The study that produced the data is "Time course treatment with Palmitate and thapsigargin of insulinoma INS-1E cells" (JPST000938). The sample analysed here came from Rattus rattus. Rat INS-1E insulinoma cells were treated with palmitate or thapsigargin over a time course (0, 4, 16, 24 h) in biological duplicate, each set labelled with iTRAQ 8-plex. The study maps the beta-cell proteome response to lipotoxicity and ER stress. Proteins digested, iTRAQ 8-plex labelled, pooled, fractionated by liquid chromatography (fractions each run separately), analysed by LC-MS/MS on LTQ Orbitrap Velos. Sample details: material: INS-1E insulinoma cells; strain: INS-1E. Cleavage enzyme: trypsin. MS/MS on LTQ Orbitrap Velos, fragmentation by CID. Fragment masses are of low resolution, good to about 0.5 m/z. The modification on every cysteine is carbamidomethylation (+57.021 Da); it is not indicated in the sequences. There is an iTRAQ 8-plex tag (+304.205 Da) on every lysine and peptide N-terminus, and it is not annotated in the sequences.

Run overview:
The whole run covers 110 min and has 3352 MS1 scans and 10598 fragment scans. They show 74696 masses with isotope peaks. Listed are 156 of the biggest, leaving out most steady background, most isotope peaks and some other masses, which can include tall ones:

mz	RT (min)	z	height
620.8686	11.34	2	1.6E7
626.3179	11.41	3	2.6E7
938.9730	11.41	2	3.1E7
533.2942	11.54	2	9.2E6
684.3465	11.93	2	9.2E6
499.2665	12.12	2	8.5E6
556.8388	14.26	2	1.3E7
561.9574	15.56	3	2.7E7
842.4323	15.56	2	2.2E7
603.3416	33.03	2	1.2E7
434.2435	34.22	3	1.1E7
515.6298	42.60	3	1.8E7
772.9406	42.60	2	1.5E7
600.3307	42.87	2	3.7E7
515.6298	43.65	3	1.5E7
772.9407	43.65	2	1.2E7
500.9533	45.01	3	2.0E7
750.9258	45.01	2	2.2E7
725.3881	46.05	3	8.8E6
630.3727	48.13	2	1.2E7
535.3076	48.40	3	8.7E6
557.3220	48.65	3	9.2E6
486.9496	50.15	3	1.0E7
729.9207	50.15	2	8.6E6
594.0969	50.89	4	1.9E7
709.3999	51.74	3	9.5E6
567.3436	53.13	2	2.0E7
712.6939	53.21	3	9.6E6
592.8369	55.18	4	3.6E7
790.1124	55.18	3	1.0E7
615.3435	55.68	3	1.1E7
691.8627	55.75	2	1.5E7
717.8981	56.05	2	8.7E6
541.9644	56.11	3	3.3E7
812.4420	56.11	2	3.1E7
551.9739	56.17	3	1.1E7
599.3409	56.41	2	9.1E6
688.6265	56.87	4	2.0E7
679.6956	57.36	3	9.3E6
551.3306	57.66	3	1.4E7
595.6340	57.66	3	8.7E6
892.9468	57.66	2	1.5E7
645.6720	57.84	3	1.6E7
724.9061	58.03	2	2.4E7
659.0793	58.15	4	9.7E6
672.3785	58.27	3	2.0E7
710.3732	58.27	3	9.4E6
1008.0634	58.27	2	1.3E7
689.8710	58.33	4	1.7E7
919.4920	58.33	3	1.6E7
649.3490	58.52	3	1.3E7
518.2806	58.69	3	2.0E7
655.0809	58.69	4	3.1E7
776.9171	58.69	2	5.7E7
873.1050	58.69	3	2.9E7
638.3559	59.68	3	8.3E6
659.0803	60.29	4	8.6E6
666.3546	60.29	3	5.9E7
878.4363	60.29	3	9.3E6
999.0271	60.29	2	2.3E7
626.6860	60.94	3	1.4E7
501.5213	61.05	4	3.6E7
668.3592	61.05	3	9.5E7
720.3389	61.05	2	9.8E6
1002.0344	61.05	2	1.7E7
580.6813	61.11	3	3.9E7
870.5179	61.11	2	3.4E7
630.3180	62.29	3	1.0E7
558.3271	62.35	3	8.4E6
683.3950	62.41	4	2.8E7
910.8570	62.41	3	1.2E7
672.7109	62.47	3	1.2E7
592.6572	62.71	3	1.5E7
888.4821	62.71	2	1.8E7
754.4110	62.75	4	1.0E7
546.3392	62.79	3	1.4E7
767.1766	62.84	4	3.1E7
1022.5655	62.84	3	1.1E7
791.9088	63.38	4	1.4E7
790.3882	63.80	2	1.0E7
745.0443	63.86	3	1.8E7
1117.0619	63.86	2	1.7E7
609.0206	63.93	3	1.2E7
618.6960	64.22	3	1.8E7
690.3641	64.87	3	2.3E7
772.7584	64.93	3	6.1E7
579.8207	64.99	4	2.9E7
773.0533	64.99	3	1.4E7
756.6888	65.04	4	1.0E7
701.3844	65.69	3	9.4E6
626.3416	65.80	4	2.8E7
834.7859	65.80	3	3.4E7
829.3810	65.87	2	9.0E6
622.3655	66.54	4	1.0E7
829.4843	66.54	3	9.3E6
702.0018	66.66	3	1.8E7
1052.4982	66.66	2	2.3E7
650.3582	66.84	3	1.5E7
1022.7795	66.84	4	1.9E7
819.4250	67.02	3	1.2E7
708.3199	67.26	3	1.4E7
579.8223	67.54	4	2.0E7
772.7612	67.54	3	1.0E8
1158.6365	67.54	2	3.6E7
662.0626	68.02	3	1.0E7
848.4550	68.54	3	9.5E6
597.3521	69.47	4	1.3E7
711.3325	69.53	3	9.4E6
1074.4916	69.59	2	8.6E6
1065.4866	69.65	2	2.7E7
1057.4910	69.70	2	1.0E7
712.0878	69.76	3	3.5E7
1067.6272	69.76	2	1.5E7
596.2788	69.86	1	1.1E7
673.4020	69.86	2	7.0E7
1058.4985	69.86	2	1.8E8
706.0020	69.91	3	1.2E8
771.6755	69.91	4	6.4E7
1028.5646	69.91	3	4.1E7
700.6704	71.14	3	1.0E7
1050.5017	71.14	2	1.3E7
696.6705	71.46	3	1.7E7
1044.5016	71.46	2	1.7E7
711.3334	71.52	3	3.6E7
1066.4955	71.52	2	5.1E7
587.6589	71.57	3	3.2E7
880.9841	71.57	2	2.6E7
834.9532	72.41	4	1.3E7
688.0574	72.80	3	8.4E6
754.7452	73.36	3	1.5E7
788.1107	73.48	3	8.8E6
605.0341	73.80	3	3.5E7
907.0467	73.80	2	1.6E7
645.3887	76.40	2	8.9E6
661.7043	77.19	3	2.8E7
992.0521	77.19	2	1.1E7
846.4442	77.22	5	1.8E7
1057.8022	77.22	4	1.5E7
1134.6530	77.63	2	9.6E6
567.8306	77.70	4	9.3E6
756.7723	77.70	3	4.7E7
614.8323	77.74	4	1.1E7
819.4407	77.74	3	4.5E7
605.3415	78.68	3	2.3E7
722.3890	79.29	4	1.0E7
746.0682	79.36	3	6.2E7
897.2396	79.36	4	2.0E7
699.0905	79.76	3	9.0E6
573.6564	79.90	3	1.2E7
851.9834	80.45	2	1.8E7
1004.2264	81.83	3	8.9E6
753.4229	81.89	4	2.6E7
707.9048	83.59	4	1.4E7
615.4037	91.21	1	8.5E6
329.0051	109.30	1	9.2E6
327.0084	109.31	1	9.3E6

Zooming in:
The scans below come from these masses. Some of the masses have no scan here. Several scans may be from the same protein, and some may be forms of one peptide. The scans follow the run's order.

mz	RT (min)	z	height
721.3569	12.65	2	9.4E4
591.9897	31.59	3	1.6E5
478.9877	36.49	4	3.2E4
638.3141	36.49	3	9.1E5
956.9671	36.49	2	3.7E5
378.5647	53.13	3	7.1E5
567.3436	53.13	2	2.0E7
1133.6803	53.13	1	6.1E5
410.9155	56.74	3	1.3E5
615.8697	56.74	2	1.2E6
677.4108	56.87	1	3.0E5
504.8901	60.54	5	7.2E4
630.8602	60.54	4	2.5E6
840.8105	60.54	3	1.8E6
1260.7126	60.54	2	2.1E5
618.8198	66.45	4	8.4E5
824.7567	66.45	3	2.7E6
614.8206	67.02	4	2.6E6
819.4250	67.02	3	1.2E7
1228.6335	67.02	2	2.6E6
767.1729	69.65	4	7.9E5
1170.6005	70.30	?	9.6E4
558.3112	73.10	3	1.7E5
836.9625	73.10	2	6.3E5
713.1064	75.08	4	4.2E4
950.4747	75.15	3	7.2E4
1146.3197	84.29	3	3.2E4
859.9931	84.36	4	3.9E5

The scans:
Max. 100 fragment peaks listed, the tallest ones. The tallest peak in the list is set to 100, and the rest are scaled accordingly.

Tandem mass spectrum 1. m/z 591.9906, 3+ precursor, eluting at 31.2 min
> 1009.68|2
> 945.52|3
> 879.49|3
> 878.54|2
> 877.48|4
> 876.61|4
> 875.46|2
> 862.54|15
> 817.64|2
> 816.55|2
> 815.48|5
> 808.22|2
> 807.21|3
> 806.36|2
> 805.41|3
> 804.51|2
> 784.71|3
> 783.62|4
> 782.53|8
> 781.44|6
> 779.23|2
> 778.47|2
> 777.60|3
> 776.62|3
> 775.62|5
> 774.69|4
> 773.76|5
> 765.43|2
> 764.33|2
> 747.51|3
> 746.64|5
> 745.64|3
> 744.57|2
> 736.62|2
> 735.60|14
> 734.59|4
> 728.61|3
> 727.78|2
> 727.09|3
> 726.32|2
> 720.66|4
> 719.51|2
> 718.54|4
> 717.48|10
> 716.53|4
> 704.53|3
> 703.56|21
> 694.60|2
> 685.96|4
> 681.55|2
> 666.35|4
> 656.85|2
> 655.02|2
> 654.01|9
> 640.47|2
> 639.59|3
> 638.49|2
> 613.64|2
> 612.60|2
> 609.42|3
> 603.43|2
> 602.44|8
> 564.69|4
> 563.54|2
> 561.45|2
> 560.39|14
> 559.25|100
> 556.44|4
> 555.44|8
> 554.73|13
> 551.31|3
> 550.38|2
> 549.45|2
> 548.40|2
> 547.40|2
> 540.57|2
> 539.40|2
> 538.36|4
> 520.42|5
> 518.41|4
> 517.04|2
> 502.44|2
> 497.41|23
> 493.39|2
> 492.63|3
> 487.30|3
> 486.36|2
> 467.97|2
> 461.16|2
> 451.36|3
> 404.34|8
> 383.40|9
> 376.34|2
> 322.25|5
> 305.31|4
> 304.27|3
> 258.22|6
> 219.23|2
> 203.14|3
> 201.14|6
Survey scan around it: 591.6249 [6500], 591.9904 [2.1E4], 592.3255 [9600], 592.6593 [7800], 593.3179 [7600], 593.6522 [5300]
What each peak is:
m/z 451.36: y1
m/z 538.36: y2
m/z 609.42: y3
m/z 765.43: y4
m/z 383.40: y4^2
m/z 497.41: y6^2
m/z 554.73: y7^2
m/z 404.34: b1
m/z 551.31: b2
m/z 666.35: b3
m/z 781.44: b4
m/z 862.54: y5-H2O
m/z 376.34: a1
m/z 539.40: y2 isotope
Suggested sequence: VM(+15.99)DDLDRASK (prob. 99%)

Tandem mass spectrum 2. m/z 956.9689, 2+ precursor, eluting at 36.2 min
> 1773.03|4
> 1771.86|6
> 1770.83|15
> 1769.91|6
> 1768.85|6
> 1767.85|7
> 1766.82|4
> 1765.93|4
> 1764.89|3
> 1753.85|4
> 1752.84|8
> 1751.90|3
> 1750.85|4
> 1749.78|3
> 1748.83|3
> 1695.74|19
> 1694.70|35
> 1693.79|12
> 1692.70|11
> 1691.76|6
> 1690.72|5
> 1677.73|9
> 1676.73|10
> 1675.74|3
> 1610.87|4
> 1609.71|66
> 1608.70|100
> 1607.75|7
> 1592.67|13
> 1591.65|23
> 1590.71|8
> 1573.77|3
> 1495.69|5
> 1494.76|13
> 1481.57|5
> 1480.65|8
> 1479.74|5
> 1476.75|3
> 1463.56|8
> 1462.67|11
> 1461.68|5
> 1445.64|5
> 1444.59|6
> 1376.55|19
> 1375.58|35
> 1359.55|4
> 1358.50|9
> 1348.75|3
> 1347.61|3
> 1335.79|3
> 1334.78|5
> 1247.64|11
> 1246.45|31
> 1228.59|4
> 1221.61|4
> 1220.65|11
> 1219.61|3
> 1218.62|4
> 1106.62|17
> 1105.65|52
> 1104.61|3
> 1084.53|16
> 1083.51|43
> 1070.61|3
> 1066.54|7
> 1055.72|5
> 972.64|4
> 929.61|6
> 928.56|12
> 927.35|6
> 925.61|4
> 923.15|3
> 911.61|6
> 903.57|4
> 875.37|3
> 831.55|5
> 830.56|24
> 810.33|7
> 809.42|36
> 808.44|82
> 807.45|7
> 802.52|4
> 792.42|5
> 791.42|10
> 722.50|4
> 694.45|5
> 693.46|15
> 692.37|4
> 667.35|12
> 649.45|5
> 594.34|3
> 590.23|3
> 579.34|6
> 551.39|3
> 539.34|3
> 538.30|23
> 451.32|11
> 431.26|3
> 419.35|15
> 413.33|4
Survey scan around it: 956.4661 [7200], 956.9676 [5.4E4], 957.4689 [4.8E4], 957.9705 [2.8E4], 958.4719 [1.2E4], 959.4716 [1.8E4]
What each peak is:
m/z 451.32: y1
m/z 538.30: y2
m/z 667.35: y3
m/z 830.56: y4
m/z 1105.65: y6
m/z 1220.65: y7
m/z 1334.78: y8
m/z 1494.76: y9
m/z 419.35: b1
m/z 579.34: b2
m/z 693.46: b3
m/z 808.44: b4
m/z 1083.51: b6
m/z 1246.45: b7
m/z 1375.58: b8
m/z 1462.67: b9
m/z 649.45: y3-H2O
m/z 1476.75: y9-H2O
m/z 791.42: b4-NH3
m/z 1066.54: b6-NH3
m/z 1228.59: b7-H2O
m/z 1358.50: b8-NH3
m/z 1444.59: b9-H2O
m/z 551.39: a2
m/z 1218.62: a7
m/z 1347.61: a8
m/z 539.34: y2 isotope
m/z 694.45: b3 isotope
m/z 792.42: b4-NH3 isotope
m/z 809.42: b4 isotope
m/z 831.55: y4 isotope
m/z 1084.53: b6 isotope
m/z 1106.62: y6 isotope
m/z 1221.61: y7 isotope
m/z 1247.64: b7 isotope
m/z 1335.79: y8 isotope
m/z 1359.55: b8-NH3 isotope
m/z 1376.55: b8 isotope
m/z 1463.56: b9 isotope
m/z 1495.69: y9 isotope
Suggested sequence: NCNDFQYESK (prob. 99%)

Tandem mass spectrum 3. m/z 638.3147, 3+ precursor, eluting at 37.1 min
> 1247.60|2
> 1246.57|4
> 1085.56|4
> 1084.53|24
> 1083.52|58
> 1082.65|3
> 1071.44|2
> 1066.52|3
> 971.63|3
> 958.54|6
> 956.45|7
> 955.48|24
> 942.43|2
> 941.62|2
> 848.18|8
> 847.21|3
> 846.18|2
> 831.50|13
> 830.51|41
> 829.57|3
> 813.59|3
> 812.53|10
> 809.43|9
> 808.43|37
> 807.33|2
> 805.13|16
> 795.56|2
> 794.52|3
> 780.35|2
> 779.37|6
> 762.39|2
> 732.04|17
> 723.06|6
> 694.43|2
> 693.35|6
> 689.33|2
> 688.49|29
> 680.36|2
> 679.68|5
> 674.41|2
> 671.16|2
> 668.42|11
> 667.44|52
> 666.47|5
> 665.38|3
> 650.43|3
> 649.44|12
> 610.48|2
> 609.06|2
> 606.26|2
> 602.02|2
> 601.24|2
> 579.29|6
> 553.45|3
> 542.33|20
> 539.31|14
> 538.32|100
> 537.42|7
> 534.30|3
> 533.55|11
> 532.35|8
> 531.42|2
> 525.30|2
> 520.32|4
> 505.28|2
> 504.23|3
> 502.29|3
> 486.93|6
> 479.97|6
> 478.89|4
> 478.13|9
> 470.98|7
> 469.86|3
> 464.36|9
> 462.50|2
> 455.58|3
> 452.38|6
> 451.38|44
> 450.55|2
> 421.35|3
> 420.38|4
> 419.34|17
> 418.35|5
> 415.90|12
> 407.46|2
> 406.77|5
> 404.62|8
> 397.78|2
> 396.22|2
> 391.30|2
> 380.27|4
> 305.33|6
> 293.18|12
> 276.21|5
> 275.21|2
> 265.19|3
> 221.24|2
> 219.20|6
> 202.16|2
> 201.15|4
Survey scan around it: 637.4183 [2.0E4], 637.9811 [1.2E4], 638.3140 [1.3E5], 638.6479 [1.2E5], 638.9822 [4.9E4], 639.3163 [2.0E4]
Same neutral mass as scan 2, in a different charge state. The peaks in common include that scan's b3, b4, b6, b7, y1, y2, y3 and y4.
What each peak is:
m/z 451.38: y1
m/z 538.32: y2
m/z 667.44: y3
m/z 830.51: y4
m/z 415.90: y4^2
m/z 958.54: y5
m/z 479.97: y5^2
m/z 553.45: y6^2
m/z 419.34: b1
m/z 579.29: b2
m/z 693.35: b3
m/z 808.43: b4
m/z 955.48: b5
m/z 478.13: b5^2
m/z 1083.52: b6
m/z 542.33: b6^2
m/z 1246.57: b7
m/z 688.49: b8^2
m/z 732.04: b9^2
m/z 649.44: y3-H2O
m/z 812.53: y4-H2O
m/z 1066.52: b6-NH3
m/z 533.55: b6-H2O^2
m/z 665.38: a3
m/z 420.38: b1 isotope
m/z 452.38: y1 isotope
m/z 539.31: y2 isotope
m/z 668.42: y3 isotope
m/z 694.43: b3 isotope
m/z 809.43: b4 isotope
m/z 813.59: y4-H2O isotope
m/z 831.50: y4 isotope
m/z 956.45: b5 isotope
m/z 1084.53: b6 isotope
m/z 1247.60: b7 isotope
Suggested sequence: NCNDFQYESK (prob. 99%)

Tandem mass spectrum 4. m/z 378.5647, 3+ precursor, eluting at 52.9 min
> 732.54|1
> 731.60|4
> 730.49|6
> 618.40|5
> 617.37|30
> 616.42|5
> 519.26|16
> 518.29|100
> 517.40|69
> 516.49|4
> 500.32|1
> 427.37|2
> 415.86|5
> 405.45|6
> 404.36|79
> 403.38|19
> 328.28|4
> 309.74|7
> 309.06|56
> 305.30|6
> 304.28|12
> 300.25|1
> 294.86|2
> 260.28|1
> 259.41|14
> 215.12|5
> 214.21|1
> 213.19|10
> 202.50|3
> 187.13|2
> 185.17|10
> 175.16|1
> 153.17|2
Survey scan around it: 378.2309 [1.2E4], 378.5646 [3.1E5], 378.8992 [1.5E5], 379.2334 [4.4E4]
What each peak is:
m/z 175.16: y1
m/z 304.28: y2
m/z 403.38: y3
m/z 518.29: y4
m/z 617.37: y5
m/z 730.49: y6
m/z 404.36: b1
m/z 517.40: b2
m/z 616.42: b3
m/z 415.86: b5^2
m/z 259.41: b2^2 or y4^2
m/z 309.06: y5^2 or b3^2
m/z 405.45: b1 isotope
m/z 519.26: y4 isotope
m/z 618.40: y5 isotope
Suggested sequence: VLVDVER (prob. 99%)

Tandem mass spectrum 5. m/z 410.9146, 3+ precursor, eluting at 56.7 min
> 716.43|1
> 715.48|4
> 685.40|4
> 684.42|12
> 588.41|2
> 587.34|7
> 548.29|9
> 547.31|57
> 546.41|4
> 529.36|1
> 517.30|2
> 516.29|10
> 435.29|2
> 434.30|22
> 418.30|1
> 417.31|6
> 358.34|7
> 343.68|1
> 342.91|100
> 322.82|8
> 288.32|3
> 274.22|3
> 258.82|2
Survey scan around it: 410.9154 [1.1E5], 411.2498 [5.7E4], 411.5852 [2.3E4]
What each peak is:
m/z 288.32: y2
m/z 417.31: y3
m/z 516.29: y4
m/z 587.34: y5
m/z 684.42: y6
m/z 342.91: y6^2
m/z 434.30: b1
m/z 547.31: b2
m/z 274.22: b2^2
m/z 322.82: b3^2
m/z 715.48: b4
m/z 358.34: b4^2
m/z 418.30: y3 isotope
m/z 435.29: b1 isotope
m/z 517.30: y4 isotope
m/z 548.29: b2 isotope
m/z 588.41: y5 isotope
m/z 685.40: y6 isotope
m/z 716.43: b4 isotope
Suggested sequence: ELPAVELR (prob. 99%)

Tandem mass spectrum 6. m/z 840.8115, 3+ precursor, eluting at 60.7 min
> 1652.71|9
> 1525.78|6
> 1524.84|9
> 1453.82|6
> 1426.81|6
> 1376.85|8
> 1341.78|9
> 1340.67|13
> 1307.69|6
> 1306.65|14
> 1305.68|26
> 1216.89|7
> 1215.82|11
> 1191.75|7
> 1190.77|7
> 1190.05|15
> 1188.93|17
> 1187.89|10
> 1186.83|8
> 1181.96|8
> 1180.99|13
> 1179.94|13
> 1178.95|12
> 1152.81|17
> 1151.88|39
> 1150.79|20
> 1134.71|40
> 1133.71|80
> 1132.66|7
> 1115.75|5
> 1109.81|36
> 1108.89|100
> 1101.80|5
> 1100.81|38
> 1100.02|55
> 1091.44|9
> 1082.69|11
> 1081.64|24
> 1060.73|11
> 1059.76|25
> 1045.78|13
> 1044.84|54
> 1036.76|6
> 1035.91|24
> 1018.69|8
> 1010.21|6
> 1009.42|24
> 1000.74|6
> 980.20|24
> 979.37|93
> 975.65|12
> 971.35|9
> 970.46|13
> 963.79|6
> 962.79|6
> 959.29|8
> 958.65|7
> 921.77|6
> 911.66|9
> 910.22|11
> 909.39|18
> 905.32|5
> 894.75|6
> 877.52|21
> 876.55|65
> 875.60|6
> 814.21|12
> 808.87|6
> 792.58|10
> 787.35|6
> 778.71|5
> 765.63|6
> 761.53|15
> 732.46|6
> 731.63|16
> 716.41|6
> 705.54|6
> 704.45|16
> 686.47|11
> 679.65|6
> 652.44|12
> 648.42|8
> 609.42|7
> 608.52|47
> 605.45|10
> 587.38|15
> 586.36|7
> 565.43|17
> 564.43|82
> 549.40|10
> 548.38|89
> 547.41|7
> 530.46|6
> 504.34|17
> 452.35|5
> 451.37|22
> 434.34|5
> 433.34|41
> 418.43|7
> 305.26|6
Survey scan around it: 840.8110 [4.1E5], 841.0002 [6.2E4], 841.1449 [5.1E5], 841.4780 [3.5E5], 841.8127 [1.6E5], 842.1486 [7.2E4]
What each peak is:
m/z 451.37: y1
m/z 564.43: y2
m/z 792.58: y4
m/z 962.79: y6
m/z 1059.76: y7
m/z 530.46: y7^2
m/z 1215.82: y8
m/z 608.52: y8^2
m/z 716.41: y10^2
m/z 909.39: y14^2
m/z 1009.42: y16^2
m/z 1044.84: y17^2
m/z 433.34: b1
m/z 504.34: b2
m/z 605.45: b3
m/z 704.45: b4
m/z 761.53: b5
m/z 876.55: b6
m/z 975.65: b7
m/z 1190.77: b9
m/z 1305.68: b10
m/z 731.63: b11^2
m/z 921.77: b15^2
m/z 979.37: b16^2
m/z 547.41: y2-NH3
m/z 814.21: y12-H2O^2
m/z 686.47: b4-H2O
m/z 1035.91: b17^2 or y17-H2O^2
m/z 452.35: y1 isotope
m/z 565.43: y2 isotope
m/z 705.54: b4 isotope
m/z 877.52: b6 isotope
m/z 1060.73: y7 isotope
m/z 1191.75: b9 isotope
m/z 1216.89: y8 isotope
m/z 1306.65: b10 isotope
Suggested sequence: QATVGDVNTDRPGLLDLK (prob. 99%)

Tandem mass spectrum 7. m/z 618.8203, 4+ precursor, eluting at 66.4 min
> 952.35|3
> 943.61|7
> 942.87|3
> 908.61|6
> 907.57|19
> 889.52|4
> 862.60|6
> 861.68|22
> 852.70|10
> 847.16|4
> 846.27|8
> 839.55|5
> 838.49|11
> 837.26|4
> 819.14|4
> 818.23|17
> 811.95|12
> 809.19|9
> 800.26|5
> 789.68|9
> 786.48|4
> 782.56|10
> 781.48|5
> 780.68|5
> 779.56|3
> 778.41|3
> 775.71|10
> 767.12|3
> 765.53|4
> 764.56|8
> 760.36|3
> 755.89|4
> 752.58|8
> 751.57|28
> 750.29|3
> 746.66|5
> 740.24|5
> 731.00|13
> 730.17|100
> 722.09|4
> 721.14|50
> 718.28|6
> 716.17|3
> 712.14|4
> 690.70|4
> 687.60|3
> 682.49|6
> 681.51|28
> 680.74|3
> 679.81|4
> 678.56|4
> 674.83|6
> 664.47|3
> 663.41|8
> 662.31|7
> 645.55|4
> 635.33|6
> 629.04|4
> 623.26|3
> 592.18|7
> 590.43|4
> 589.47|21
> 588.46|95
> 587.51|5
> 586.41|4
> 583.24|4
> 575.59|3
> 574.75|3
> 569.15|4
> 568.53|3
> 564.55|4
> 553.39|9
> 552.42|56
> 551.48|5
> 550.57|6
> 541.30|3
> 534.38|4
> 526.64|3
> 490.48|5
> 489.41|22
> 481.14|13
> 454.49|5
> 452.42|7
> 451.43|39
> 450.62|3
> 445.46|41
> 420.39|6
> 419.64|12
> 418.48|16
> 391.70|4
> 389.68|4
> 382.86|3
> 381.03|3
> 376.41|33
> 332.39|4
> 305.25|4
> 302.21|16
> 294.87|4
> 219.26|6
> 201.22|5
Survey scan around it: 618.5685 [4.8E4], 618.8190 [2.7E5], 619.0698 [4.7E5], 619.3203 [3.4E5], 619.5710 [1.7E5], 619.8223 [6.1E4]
What each peak is:
m/z 451.43: y1
m/z 552.42: y2
m/z 681.51: y3
m/z 782.56: y4
m/z 818.23: y11^2
m/z 861.68: y12^2
m/z 418.48: b1
m/z 489.41: b2
m/z 588.46: b3
m/z 751.57: b4
m/z 376.41: b4^2
m/z 838.49: b5
m/z 789.68: b11^2
m/z 764.56: y4-H2O
m/z 809.19: y11-H2O^2
m/z 852.70: y12-H2O^2
m/z 452.42: y1 isotope
m/z 490.48: b2 isotope
m/z 553.39: y2 isotope
m/z 589.47: b3 isotope
m/z 682.49: y3 isotope
m/z 752.58: b4 isotope
m/z 839.55: b5 isotope
Suggested sequence: IAVYSCP(+15.99)FDGM(+15.99)ITETK (prob. 70%)

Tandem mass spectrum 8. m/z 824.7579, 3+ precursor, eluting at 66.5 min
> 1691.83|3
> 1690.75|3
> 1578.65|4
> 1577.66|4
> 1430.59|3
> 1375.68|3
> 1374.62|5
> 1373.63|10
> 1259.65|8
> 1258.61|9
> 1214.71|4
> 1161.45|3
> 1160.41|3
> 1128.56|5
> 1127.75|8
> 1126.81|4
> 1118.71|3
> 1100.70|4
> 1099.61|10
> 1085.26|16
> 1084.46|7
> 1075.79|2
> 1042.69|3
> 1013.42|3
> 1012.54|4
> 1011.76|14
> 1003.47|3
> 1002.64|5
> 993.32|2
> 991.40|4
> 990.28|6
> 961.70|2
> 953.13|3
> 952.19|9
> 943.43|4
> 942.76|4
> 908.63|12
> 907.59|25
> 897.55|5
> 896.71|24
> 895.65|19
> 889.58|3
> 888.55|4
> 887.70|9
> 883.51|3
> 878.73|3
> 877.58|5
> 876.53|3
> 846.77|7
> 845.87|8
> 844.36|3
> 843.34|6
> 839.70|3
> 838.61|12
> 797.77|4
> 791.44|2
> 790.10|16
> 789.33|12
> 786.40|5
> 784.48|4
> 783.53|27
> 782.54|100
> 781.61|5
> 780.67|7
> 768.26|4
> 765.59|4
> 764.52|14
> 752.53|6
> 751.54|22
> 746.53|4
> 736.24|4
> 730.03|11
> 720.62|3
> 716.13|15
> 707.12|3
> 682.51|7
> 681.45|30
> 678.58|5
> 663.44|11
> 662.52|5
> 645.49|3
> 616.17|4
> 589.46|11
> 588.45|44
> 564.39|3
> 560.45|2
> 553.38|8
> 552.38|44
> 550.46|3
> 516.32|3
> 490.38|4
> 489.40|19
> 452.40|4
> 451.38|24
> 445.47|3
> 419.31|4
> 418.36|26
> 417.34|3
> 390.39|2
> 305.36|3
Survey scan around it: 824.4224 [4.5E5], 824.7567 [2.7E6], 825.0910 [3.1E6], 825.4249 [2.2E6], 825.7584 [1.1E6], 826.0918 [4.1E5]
What each peak is:
m/z 451.38: y1
m/z 552.38: y2
m/z 681.45: y3
m/z 782.54: y4
m/z 895.65: y5
m/z 1042.69: y6
m/z 1099.61: y7
m/z 1214.71: y8
m/z 418.36: b1
m/z 489.40: b2
m/z 588.45: b3
m/z 751.54: b4
m/z 838.61: b5
m/z 1258.61: b8
m/z 1373.63: b9
m/z 716.13: b10^2
m/z 789.33: b11^2
m/z 896.71: b13^2
m/z 1011.76: b15^2
m/z 663.44: y3-H2O
m/z 764.52: y4-H2O
m/z 877.58: y5-H2O
m/z 887.70: b13-H2O^2
m/z 952.19: b14-H2O^2
m/z 390.39: a1
m/z 560.45: a3
m/z 419.31: b1 isotope
m/z 452.40: y1 isotope
m/z 490.38: b2 isotope
m/z 553.38: y2 isotope
m/z 589.46: b3 isotope
m/z 682.51: y3 isotope
m/z 752.53: b4 isotope
m/z 765.59: y4-H2O isotope
m/z 783.53: y4 isotope
m/z 839.70: b5 isotope
m/z 878.73: y5-H2O isotope
m/z 1100.70: y7 isotope
m/z 1259.65: b8 isotope
m/z 1374.62: b9 isotope
Suggested sequence: IAVYSCP(+15.99)FDGM(+15.99)ITETK (prob. 70%)

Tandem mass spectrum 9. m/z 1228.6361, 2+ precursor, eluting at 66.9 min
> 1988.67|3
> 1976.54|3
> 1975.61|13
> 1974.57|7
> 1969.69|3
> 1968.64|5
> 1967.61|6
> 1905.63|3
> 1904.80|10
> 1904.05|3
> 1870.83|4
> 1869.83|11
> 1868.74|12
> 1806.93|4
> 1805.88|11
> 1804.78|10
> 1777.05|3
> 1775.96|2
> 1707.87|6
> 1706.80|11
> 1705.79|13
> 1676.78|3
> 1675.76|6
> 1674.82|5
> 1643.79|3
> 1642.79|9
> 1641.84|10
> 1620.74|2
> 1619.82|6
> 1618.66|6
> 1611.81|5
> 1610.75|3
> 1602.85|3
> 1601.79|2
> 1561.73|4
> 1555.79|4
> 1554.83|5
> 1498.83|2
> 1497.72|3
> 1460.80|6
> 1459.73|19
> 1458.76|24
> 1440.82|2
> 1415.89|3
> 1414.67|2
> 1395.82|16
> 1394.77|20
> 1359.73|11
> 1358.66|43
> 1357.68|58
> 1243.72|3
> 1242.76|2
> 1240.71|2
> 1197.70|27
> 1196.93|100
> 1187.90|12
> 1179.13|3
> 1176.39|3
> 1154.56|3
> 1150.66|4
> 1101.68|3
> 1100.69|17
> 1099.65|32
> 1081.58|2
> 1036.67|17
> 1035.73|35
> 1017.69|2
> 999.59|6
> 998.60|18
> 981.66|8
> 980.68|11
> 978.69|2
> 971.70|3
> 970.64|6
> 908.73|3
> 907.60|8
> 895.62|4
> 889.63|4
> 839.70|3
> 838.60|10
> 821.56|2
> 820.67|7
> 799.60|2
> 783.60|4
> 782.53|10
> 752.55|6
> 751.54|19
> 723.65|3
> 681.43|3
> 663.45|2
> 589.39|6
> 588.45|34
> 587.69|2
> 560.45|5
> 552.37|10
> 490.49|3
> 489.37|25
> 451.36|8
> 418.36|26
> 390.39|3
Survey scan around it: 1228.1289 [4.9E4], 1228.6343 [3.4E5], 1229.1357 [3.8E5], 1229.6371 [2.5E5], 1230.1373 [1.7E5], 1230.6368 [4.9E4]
What each peak is:
m/z 451.36: y1
m/z 552.37: y2
m/z 681.43: y3
m/z 782.53: y4
m/z 895.62: y5
m/z 1099.65: y7
m/z 1458.76: y10
m/z 1705.79: y12
m/z 1868.74: y13
m/z 418.36: b1
m/z 489.37: b2
m/z 588.45: b3
m/z 751.54: b4
m/z 838.60: b5
m/z 998.60: b6
m/z 1242.76: b8
m/z 1357.68: b9
m/z 1414.67: b10
m/z 1561.73: b11
m/z 1674.82: b12
m/z 1775.96: b13
m/z 1904.80: b14
m/z 663.45: y3-H2O
m/z 1081.58: y7-H2O
m/z 1440.82: y10-H2O
m/z 1601.79: y11-NH3
m/z 820.67: b5-H2O
m/z 980.68: b6-H2O
m/z 390.39: a1
m/z 560.45: a3
m/z 723.65: a4
m/z 970.64: a6
m/z 490.49: b2 isotope
m/z 589.39: b3 isotope
m/z 752.55: b4 isotope
m/z 783.60: y4 isotope
m/z 821.56: b5-H2O isotope
m/z 839.70: b5 isotope
m/z 981.66: b6-H2O isotope
m/z 999.59: b6 isotope
m/z 1100.69: y7 isotope
m/z 1358.66: b9 isotope
m/z 1459.73: y10 isotope
m/z 1602.85: y11-NH3 isotope
m/z 1706.80: y12 isotope
m/z 1777.05: b13 isotope
m/z 1869.83: y13 isotope
m/z 1905.63: b14 isotope
Suggested sequence: IAVYSCPFDGM(+15.99)ITETK (prob. 99%)

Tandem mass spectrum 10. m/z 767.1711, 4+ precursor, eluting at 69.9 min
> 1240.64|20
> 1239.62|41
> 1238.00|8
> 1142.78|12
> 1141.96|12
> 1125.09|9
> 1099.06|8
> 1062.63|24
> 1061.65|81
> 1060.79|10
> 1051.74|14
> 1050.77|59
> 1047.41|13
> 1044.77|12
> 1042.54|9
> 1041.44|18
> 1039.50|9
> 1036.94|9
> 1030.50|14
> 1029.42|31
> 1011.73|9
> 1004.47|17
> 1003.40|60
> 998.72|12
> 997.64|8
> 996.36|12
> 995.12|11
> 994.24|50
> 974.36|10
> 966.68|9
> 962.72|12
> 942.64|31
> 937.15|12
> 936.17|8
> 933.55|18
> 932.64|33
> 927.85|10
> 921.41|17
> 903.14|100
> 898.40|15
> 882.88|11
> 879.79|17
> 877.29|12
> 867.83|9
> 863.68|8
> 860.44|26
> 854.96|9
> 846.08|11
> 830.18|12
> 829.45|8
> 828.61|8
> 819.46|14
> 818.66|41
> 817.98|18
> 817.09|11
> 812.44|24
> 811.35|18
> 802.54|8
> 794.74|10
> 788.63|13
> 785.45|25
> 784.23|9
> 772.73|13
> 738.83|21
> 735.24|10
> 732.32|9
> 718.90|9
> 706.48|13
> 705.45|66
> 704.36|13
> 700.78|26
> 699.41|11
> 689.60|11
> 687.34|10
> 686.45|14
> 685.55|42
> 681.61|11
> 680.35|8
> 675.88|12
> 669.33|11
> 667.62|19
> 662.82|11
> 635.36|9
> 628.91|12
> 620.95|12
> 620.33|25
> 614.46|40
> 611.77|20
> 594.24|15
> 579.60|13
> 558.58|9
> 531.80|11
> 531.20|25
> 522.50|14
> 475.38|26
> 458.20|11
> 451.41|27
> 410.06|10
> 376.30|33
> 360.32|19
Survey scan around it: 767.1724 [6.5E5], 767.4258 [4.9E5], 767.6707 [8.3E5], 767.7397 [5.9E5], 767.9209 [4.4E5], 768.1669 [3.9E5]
What each peak is:
m/z 451.41: y1
m/z 614.46: y2
m/z 685.55: y3
m/z 966.68: y6
m/z 1003.40: y15^2
m/z 376.30: b1
m/z 475.38: b2
m/z 705.45: b4
m/z 818.66: b5
m/z 932.64: b6
m/z 1061.65: b7
m/z 937.15: b14^2
m/z 994.24: b15^2
m/z 1050.77: b16^2
m/z 1141.96: b18^2
m/z 686.45: y3 isotope
m/z 706.48: b4 isotope
m/z 819.46: b5 isotope
m/z 933.55: b6 isotope
m/z 1062.63: b7 isotope
Suggested sequence: AVTELNEPLSNEDRNLLS(-18.01)VAYK (prob. 60%); else AVTELNEPLS(-18.01)NEDRNLLSVAYK (prob. 10%); else AVTELNEPLSNED(-18.01)RNLLSVAYK (prob. 10%); else AVTELNEPLSNE(-18.01)DRNLLSVAYK (prob. 5%)
Localization is not certain.

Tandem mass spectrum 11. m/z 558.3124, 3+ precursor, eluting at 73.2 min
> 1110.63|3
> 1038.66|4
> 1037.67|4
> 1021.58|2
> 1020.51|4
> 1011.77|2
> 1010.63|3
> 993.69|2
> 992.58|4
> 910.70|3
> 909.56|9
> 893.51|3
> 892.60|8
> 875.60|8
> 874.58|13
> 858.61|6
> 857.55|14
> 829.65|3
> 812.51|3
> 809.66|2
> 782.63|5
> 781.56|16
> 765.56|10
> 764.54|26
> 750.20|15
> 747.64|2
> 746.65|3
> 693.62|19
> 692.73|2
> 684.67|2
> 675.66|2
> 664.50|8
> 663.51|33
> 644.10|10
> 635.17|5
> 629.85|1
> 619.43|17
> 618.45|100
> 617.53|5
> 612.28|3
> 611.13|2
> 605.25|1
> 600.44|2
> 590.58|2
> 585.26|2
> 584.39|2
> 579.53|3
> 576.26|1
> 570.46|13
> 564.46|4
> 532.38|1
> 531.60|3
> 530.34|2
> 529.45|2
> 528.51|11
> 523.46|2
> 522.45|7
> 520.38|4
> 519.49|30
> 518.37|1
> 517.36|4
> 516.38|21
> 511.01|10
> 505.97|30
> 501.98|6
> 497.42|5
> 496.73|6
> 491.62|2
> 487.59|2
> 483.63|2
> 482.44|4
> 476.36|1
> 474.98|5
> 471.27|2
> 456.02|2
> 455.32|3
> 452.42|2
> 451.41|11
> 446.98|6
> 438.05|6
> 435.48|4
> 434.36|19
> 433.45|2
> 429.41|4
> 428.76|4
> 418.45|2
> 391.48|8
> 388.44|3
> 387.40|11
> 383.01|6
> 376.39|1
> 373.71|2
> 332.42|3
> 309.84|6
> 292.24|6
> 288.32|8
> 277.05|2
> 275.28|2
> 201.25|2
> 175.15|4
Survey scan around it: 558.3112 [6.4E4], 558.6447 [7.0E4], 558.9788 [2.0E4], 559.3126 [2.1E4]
What each peak is:
m/z 175.15: y1
m/z 288.32: y2
m/z 387.40: y3
m/z 516.38: y4
m/z 663.51: y5
m/z 332.42: y5^2
m/z 764.54: y6
m/z 383.01: y6^2
m/z 892.60: y7
m/z 528.51: y8^2
m/z 434.36: b1
m/z 618.45: b3
m/z 781.56: b4
m/z 909.56: b5
m/z 455.32: b5^2
m/z 1010.63: b6
m/z 505.97: b6^2
m/z 579.53: b7^2
m/z 644.10: b8^2
m/z 693.62: b9^2
m/z 750.20: b10^2
m/z 874.58: y7-H2O
m/z 1037.67: y8-H2O
m/z 570.46: b7-H2O^2
m/z 519.49: a2
m/z 388.44: y3 isotope
m/z 435.48: b1 isotope
m/z 517.36: y4 isotope
m/z 619.43: b3 isotope
m/z 664.50: y5 isotope
m/z 765.56: y6 isotope
m/z 782.63: b4 isotope
m/z 893.51: y7 isotope
m/z 910.70: b5 isotope
m/z 1011.77: b6 isotope
Suggested sequence: ELAYQTFEVLR (prob. 99%)

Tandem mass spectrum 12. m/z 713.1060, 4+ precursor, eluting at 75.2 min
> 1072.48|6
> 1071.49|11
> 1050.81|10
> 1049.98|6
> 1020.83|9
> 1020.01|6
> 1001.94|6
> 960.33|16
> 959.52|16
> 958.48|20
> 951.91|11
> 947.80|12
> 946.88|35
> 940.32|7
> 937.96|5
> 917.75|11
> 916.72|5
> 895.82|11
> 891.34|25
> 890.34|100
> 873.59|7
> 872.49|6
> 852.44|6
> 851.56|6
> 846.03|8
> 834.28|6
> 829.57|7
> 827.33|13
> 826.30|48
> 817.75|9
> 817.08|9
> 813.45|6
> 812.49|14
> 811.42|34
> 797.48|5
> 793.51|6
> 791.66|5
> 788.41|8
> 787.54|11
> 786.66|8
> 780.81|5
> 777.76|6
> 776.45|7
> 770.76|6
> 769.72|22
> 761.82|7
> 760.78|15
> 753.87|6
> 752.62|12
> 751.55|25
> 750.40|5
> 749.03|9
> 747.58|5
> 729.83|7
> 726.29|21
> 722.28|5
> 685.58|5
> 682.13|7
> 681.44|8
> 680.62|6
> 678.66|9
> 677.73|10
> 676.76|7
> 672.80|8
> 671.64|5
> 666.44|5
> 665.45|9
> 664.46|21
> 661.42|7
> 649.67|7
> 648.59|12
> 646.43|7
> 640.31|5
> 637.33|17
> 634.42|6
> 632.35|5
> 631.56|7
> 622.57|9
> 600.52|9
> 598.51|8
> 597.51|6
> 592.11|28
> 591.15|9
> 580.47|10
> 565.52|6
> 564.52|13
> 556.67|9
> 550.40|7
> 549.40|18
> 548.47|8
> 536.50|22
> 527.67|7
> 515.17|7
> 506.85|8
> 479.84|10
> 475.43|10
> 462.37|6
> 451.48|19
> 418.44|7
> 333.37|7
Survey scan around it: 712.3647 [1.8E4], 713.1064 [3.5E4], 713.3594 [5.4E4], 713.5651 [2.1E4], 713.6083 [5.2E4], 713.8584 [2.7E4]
What each peak is:
m/z 333.37: y3
m/z 462.37: y4
m/z 549.40: y5
m/z 664.46: y6
m/z 811.42: y7
m/z 958.48: y8
m/z 479.84: y8^2
m/z 1071.49: y9
m/z 536.50: y9^2
m/z 475.43: b2
m/z 622.57: b3
m/z 751.55: b4
m/z 726.29: b10^2
m/z 769.72: b11^2
m/z 826.30: b12^2
m/z 890.34: b13^2
m/z 946.88: b14^2
m/z 646.43: y6-H2O
m/z 817.08: b12-H2O^2
m/z 550.40: y5 isotope
m/z 665.45: y6 isotope
m/z 752.62: b4 isotope
m/z 812.49: y7 isotope
m/z 1072.48: y9 isotope
Suggested sequence: GIFEPFGRIESIQLM(+15.99)M(+15.99)DSETGR (prob. 99%)

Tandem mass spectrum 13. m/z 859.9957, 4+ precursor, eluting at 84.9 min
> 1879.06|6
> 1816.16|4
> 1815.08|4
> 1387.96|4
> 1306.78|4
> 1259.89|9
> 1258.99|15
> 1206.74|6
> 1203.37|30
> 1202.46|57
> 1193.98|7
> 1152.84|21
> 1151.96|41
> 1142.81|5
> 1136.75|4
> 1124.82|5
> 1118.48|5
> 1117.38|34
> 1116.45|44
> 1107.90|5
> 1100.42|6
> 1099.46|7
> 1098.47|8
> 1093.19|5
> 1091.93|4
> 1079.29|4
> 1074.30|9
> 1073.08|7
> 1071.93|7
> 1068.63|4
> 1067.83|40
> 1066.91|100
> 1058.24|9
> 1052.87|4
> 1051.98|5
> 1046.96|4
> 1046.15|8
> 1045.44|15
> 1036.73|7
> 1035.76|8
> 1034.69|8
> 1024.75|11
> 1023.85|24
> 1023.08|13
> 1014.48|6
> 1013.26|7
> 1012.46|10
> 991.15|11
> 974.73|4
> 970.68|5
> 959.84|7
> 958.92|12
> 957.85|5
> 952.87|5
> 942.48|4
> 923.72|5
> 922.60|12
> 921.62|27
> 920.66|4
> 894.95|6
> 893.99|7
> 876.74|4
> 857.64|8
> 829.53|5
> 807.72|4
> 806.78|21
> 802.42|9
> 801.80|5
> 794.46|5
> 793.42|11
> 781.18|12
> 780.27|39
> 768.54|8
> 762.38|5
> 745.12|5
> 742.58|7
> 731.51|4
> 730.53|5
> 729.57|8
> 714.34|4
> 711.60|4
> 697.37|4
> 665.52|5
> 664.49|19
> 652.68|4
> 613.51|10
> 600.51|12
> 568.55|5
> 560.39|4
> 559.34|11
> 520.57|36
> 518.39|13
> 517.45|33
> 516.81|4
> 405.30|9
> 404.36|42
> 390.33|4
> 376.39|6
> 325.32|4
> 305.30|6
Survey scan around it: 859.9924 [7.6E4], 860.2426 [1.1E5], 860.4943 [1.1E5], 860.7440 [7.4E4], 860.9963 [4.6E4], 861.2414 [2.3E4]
What each peak is:
m/z 613.51: y5
m/z 742.58: y6
m/z 652.68: y8^2
m/z 780.27: y10^2
m/z 958.92: y13^2
m/z 1023.08: y14^2
m/z 1066.91: y15^2
m/z 1116.45: y16^2
m/z 1151.96: y17^2
m/z 1202.46: y18^2
m/z 1258.99: y19^2
m/z 404.36: b1
m/z 517.45: b2
m/z 664.49: b3
m/z 793.42: b4
m/z 921.62: b5
m/z 1034.69: b6
m/z 1206.74: b8
m/z 1879.06: b14
m/z 376.39: a1
m/z 405.30: b1 isotope
m/z 518.39: b2 isotope
m/z 665.52: b3 isotope
m/z 794.46: b4 isotope
m/z 922.60: b5 isotope
Suggested sequence: VLM(+15.99)EQLTAVSEELDVRKEEVLILR (prob. 99%)

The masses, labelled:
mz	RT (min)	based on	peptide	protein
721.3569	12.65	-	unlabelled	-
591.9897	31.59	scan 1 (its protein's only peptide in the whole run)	VM(+15.99)DDLDRASK	Aars1 (rests on one peptide)
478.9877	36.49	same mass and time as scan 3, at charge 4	NCNDFQYESK	Ywhah
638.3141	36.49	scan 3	NCNDFQYESK	Ywhah
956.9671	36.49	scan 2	NCNDFQYESK	Ywhah
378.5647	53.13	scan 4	VLVDVER	Snrnp70
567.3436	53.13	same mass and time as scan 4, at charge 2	VLVDVER	Snrnp70
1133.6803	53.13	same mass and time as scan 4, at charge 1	VLVDVER	Snrnp70
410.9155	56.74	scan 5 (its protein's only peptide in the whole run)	ELPAVELR	Usp3 (rests on one peptide)
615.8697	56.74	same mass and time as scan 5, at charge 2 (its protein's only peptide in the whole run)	ELPAVELR	Usp3 (rests on one peptide)
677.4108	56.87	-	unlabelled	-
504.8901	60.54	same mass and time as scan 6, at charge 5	QATVGDVNTDRPGLLDLK	Dbi
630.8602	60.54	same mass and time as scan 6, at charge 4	QATVGDVNTDRPGLLDLK	Dbi
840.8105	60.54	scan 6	QATVGDVNTDRPGLLDLK	Dbi
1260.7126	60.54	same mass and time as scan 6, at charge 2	QATVGDVNTDRPGLLDLK	Dbi
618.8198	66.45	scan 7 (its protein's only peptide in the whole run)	IAVYSCP(+15.99)FDGM(+15.99)ITETK (uncertain)	Cct8, if the peptide is right (rests on one peptide)
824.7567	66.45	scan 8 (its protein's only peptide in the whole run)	IAVYSCP(+15.99)FDGM(+15.99)ITETK (uncertain)	Cct8, if the peptide is right (rests on one peptide)
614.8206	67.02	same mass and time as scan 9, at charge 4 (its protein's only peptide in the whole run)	IAVYSCPFDGM(+15.99)ITETK	Cct8 (rests on one peptide)
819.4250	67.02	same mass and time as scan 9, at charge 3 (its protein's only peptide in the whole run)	IAVYSCPFDGM(+15.99)ITETK	Cct8 (rests on one peptide)
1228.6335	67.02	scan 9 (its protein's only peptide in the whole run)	IAVYSCPFDGM(+15.99)ITETK	Cct8 (rests on one peptide)
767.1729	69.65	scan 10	AVTELNEPLSNEDRNLLS(-18.01)VAYK (site uncertain)	Ywhah
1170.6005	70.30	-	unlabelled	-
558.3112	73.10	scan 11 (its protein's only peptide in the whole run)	ELAYQTFEVLR	Ddx10 (rests on one peptide)
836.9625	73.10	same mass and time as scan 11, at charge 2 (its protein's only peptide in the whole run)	ELAYQTFEVLR	Ddx10 (rests on one peptide)
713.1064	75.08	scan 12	GIFEPFGRIESIQLM(+15.99)M(+15.99)DSETGR	Rbm39
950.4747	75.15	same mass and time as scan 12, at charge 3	GIFEPFGRIESIQLM(+15.99)M(+15.99)DSETGR	Rbm39
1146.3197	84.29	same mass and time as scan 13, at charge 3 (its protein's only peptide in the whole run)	VLM(+15.99)EQLTAVSEELDVRKEEVLILR	Myo5a (rests on one peptide)
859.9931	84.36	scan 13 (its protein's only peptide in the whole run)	VLM(+15.99)EQLTAVSEELDVRKEEVLILR	Myo5a (rests on one peptide)

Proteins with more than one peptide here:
- Scans 2, 3 and 10: 2 peptides of 14-3-3 protein eta (Ywhah, P68511, Rattus norvegicus). These scans cover residues 29-50 and 111-120 of its 246 residues.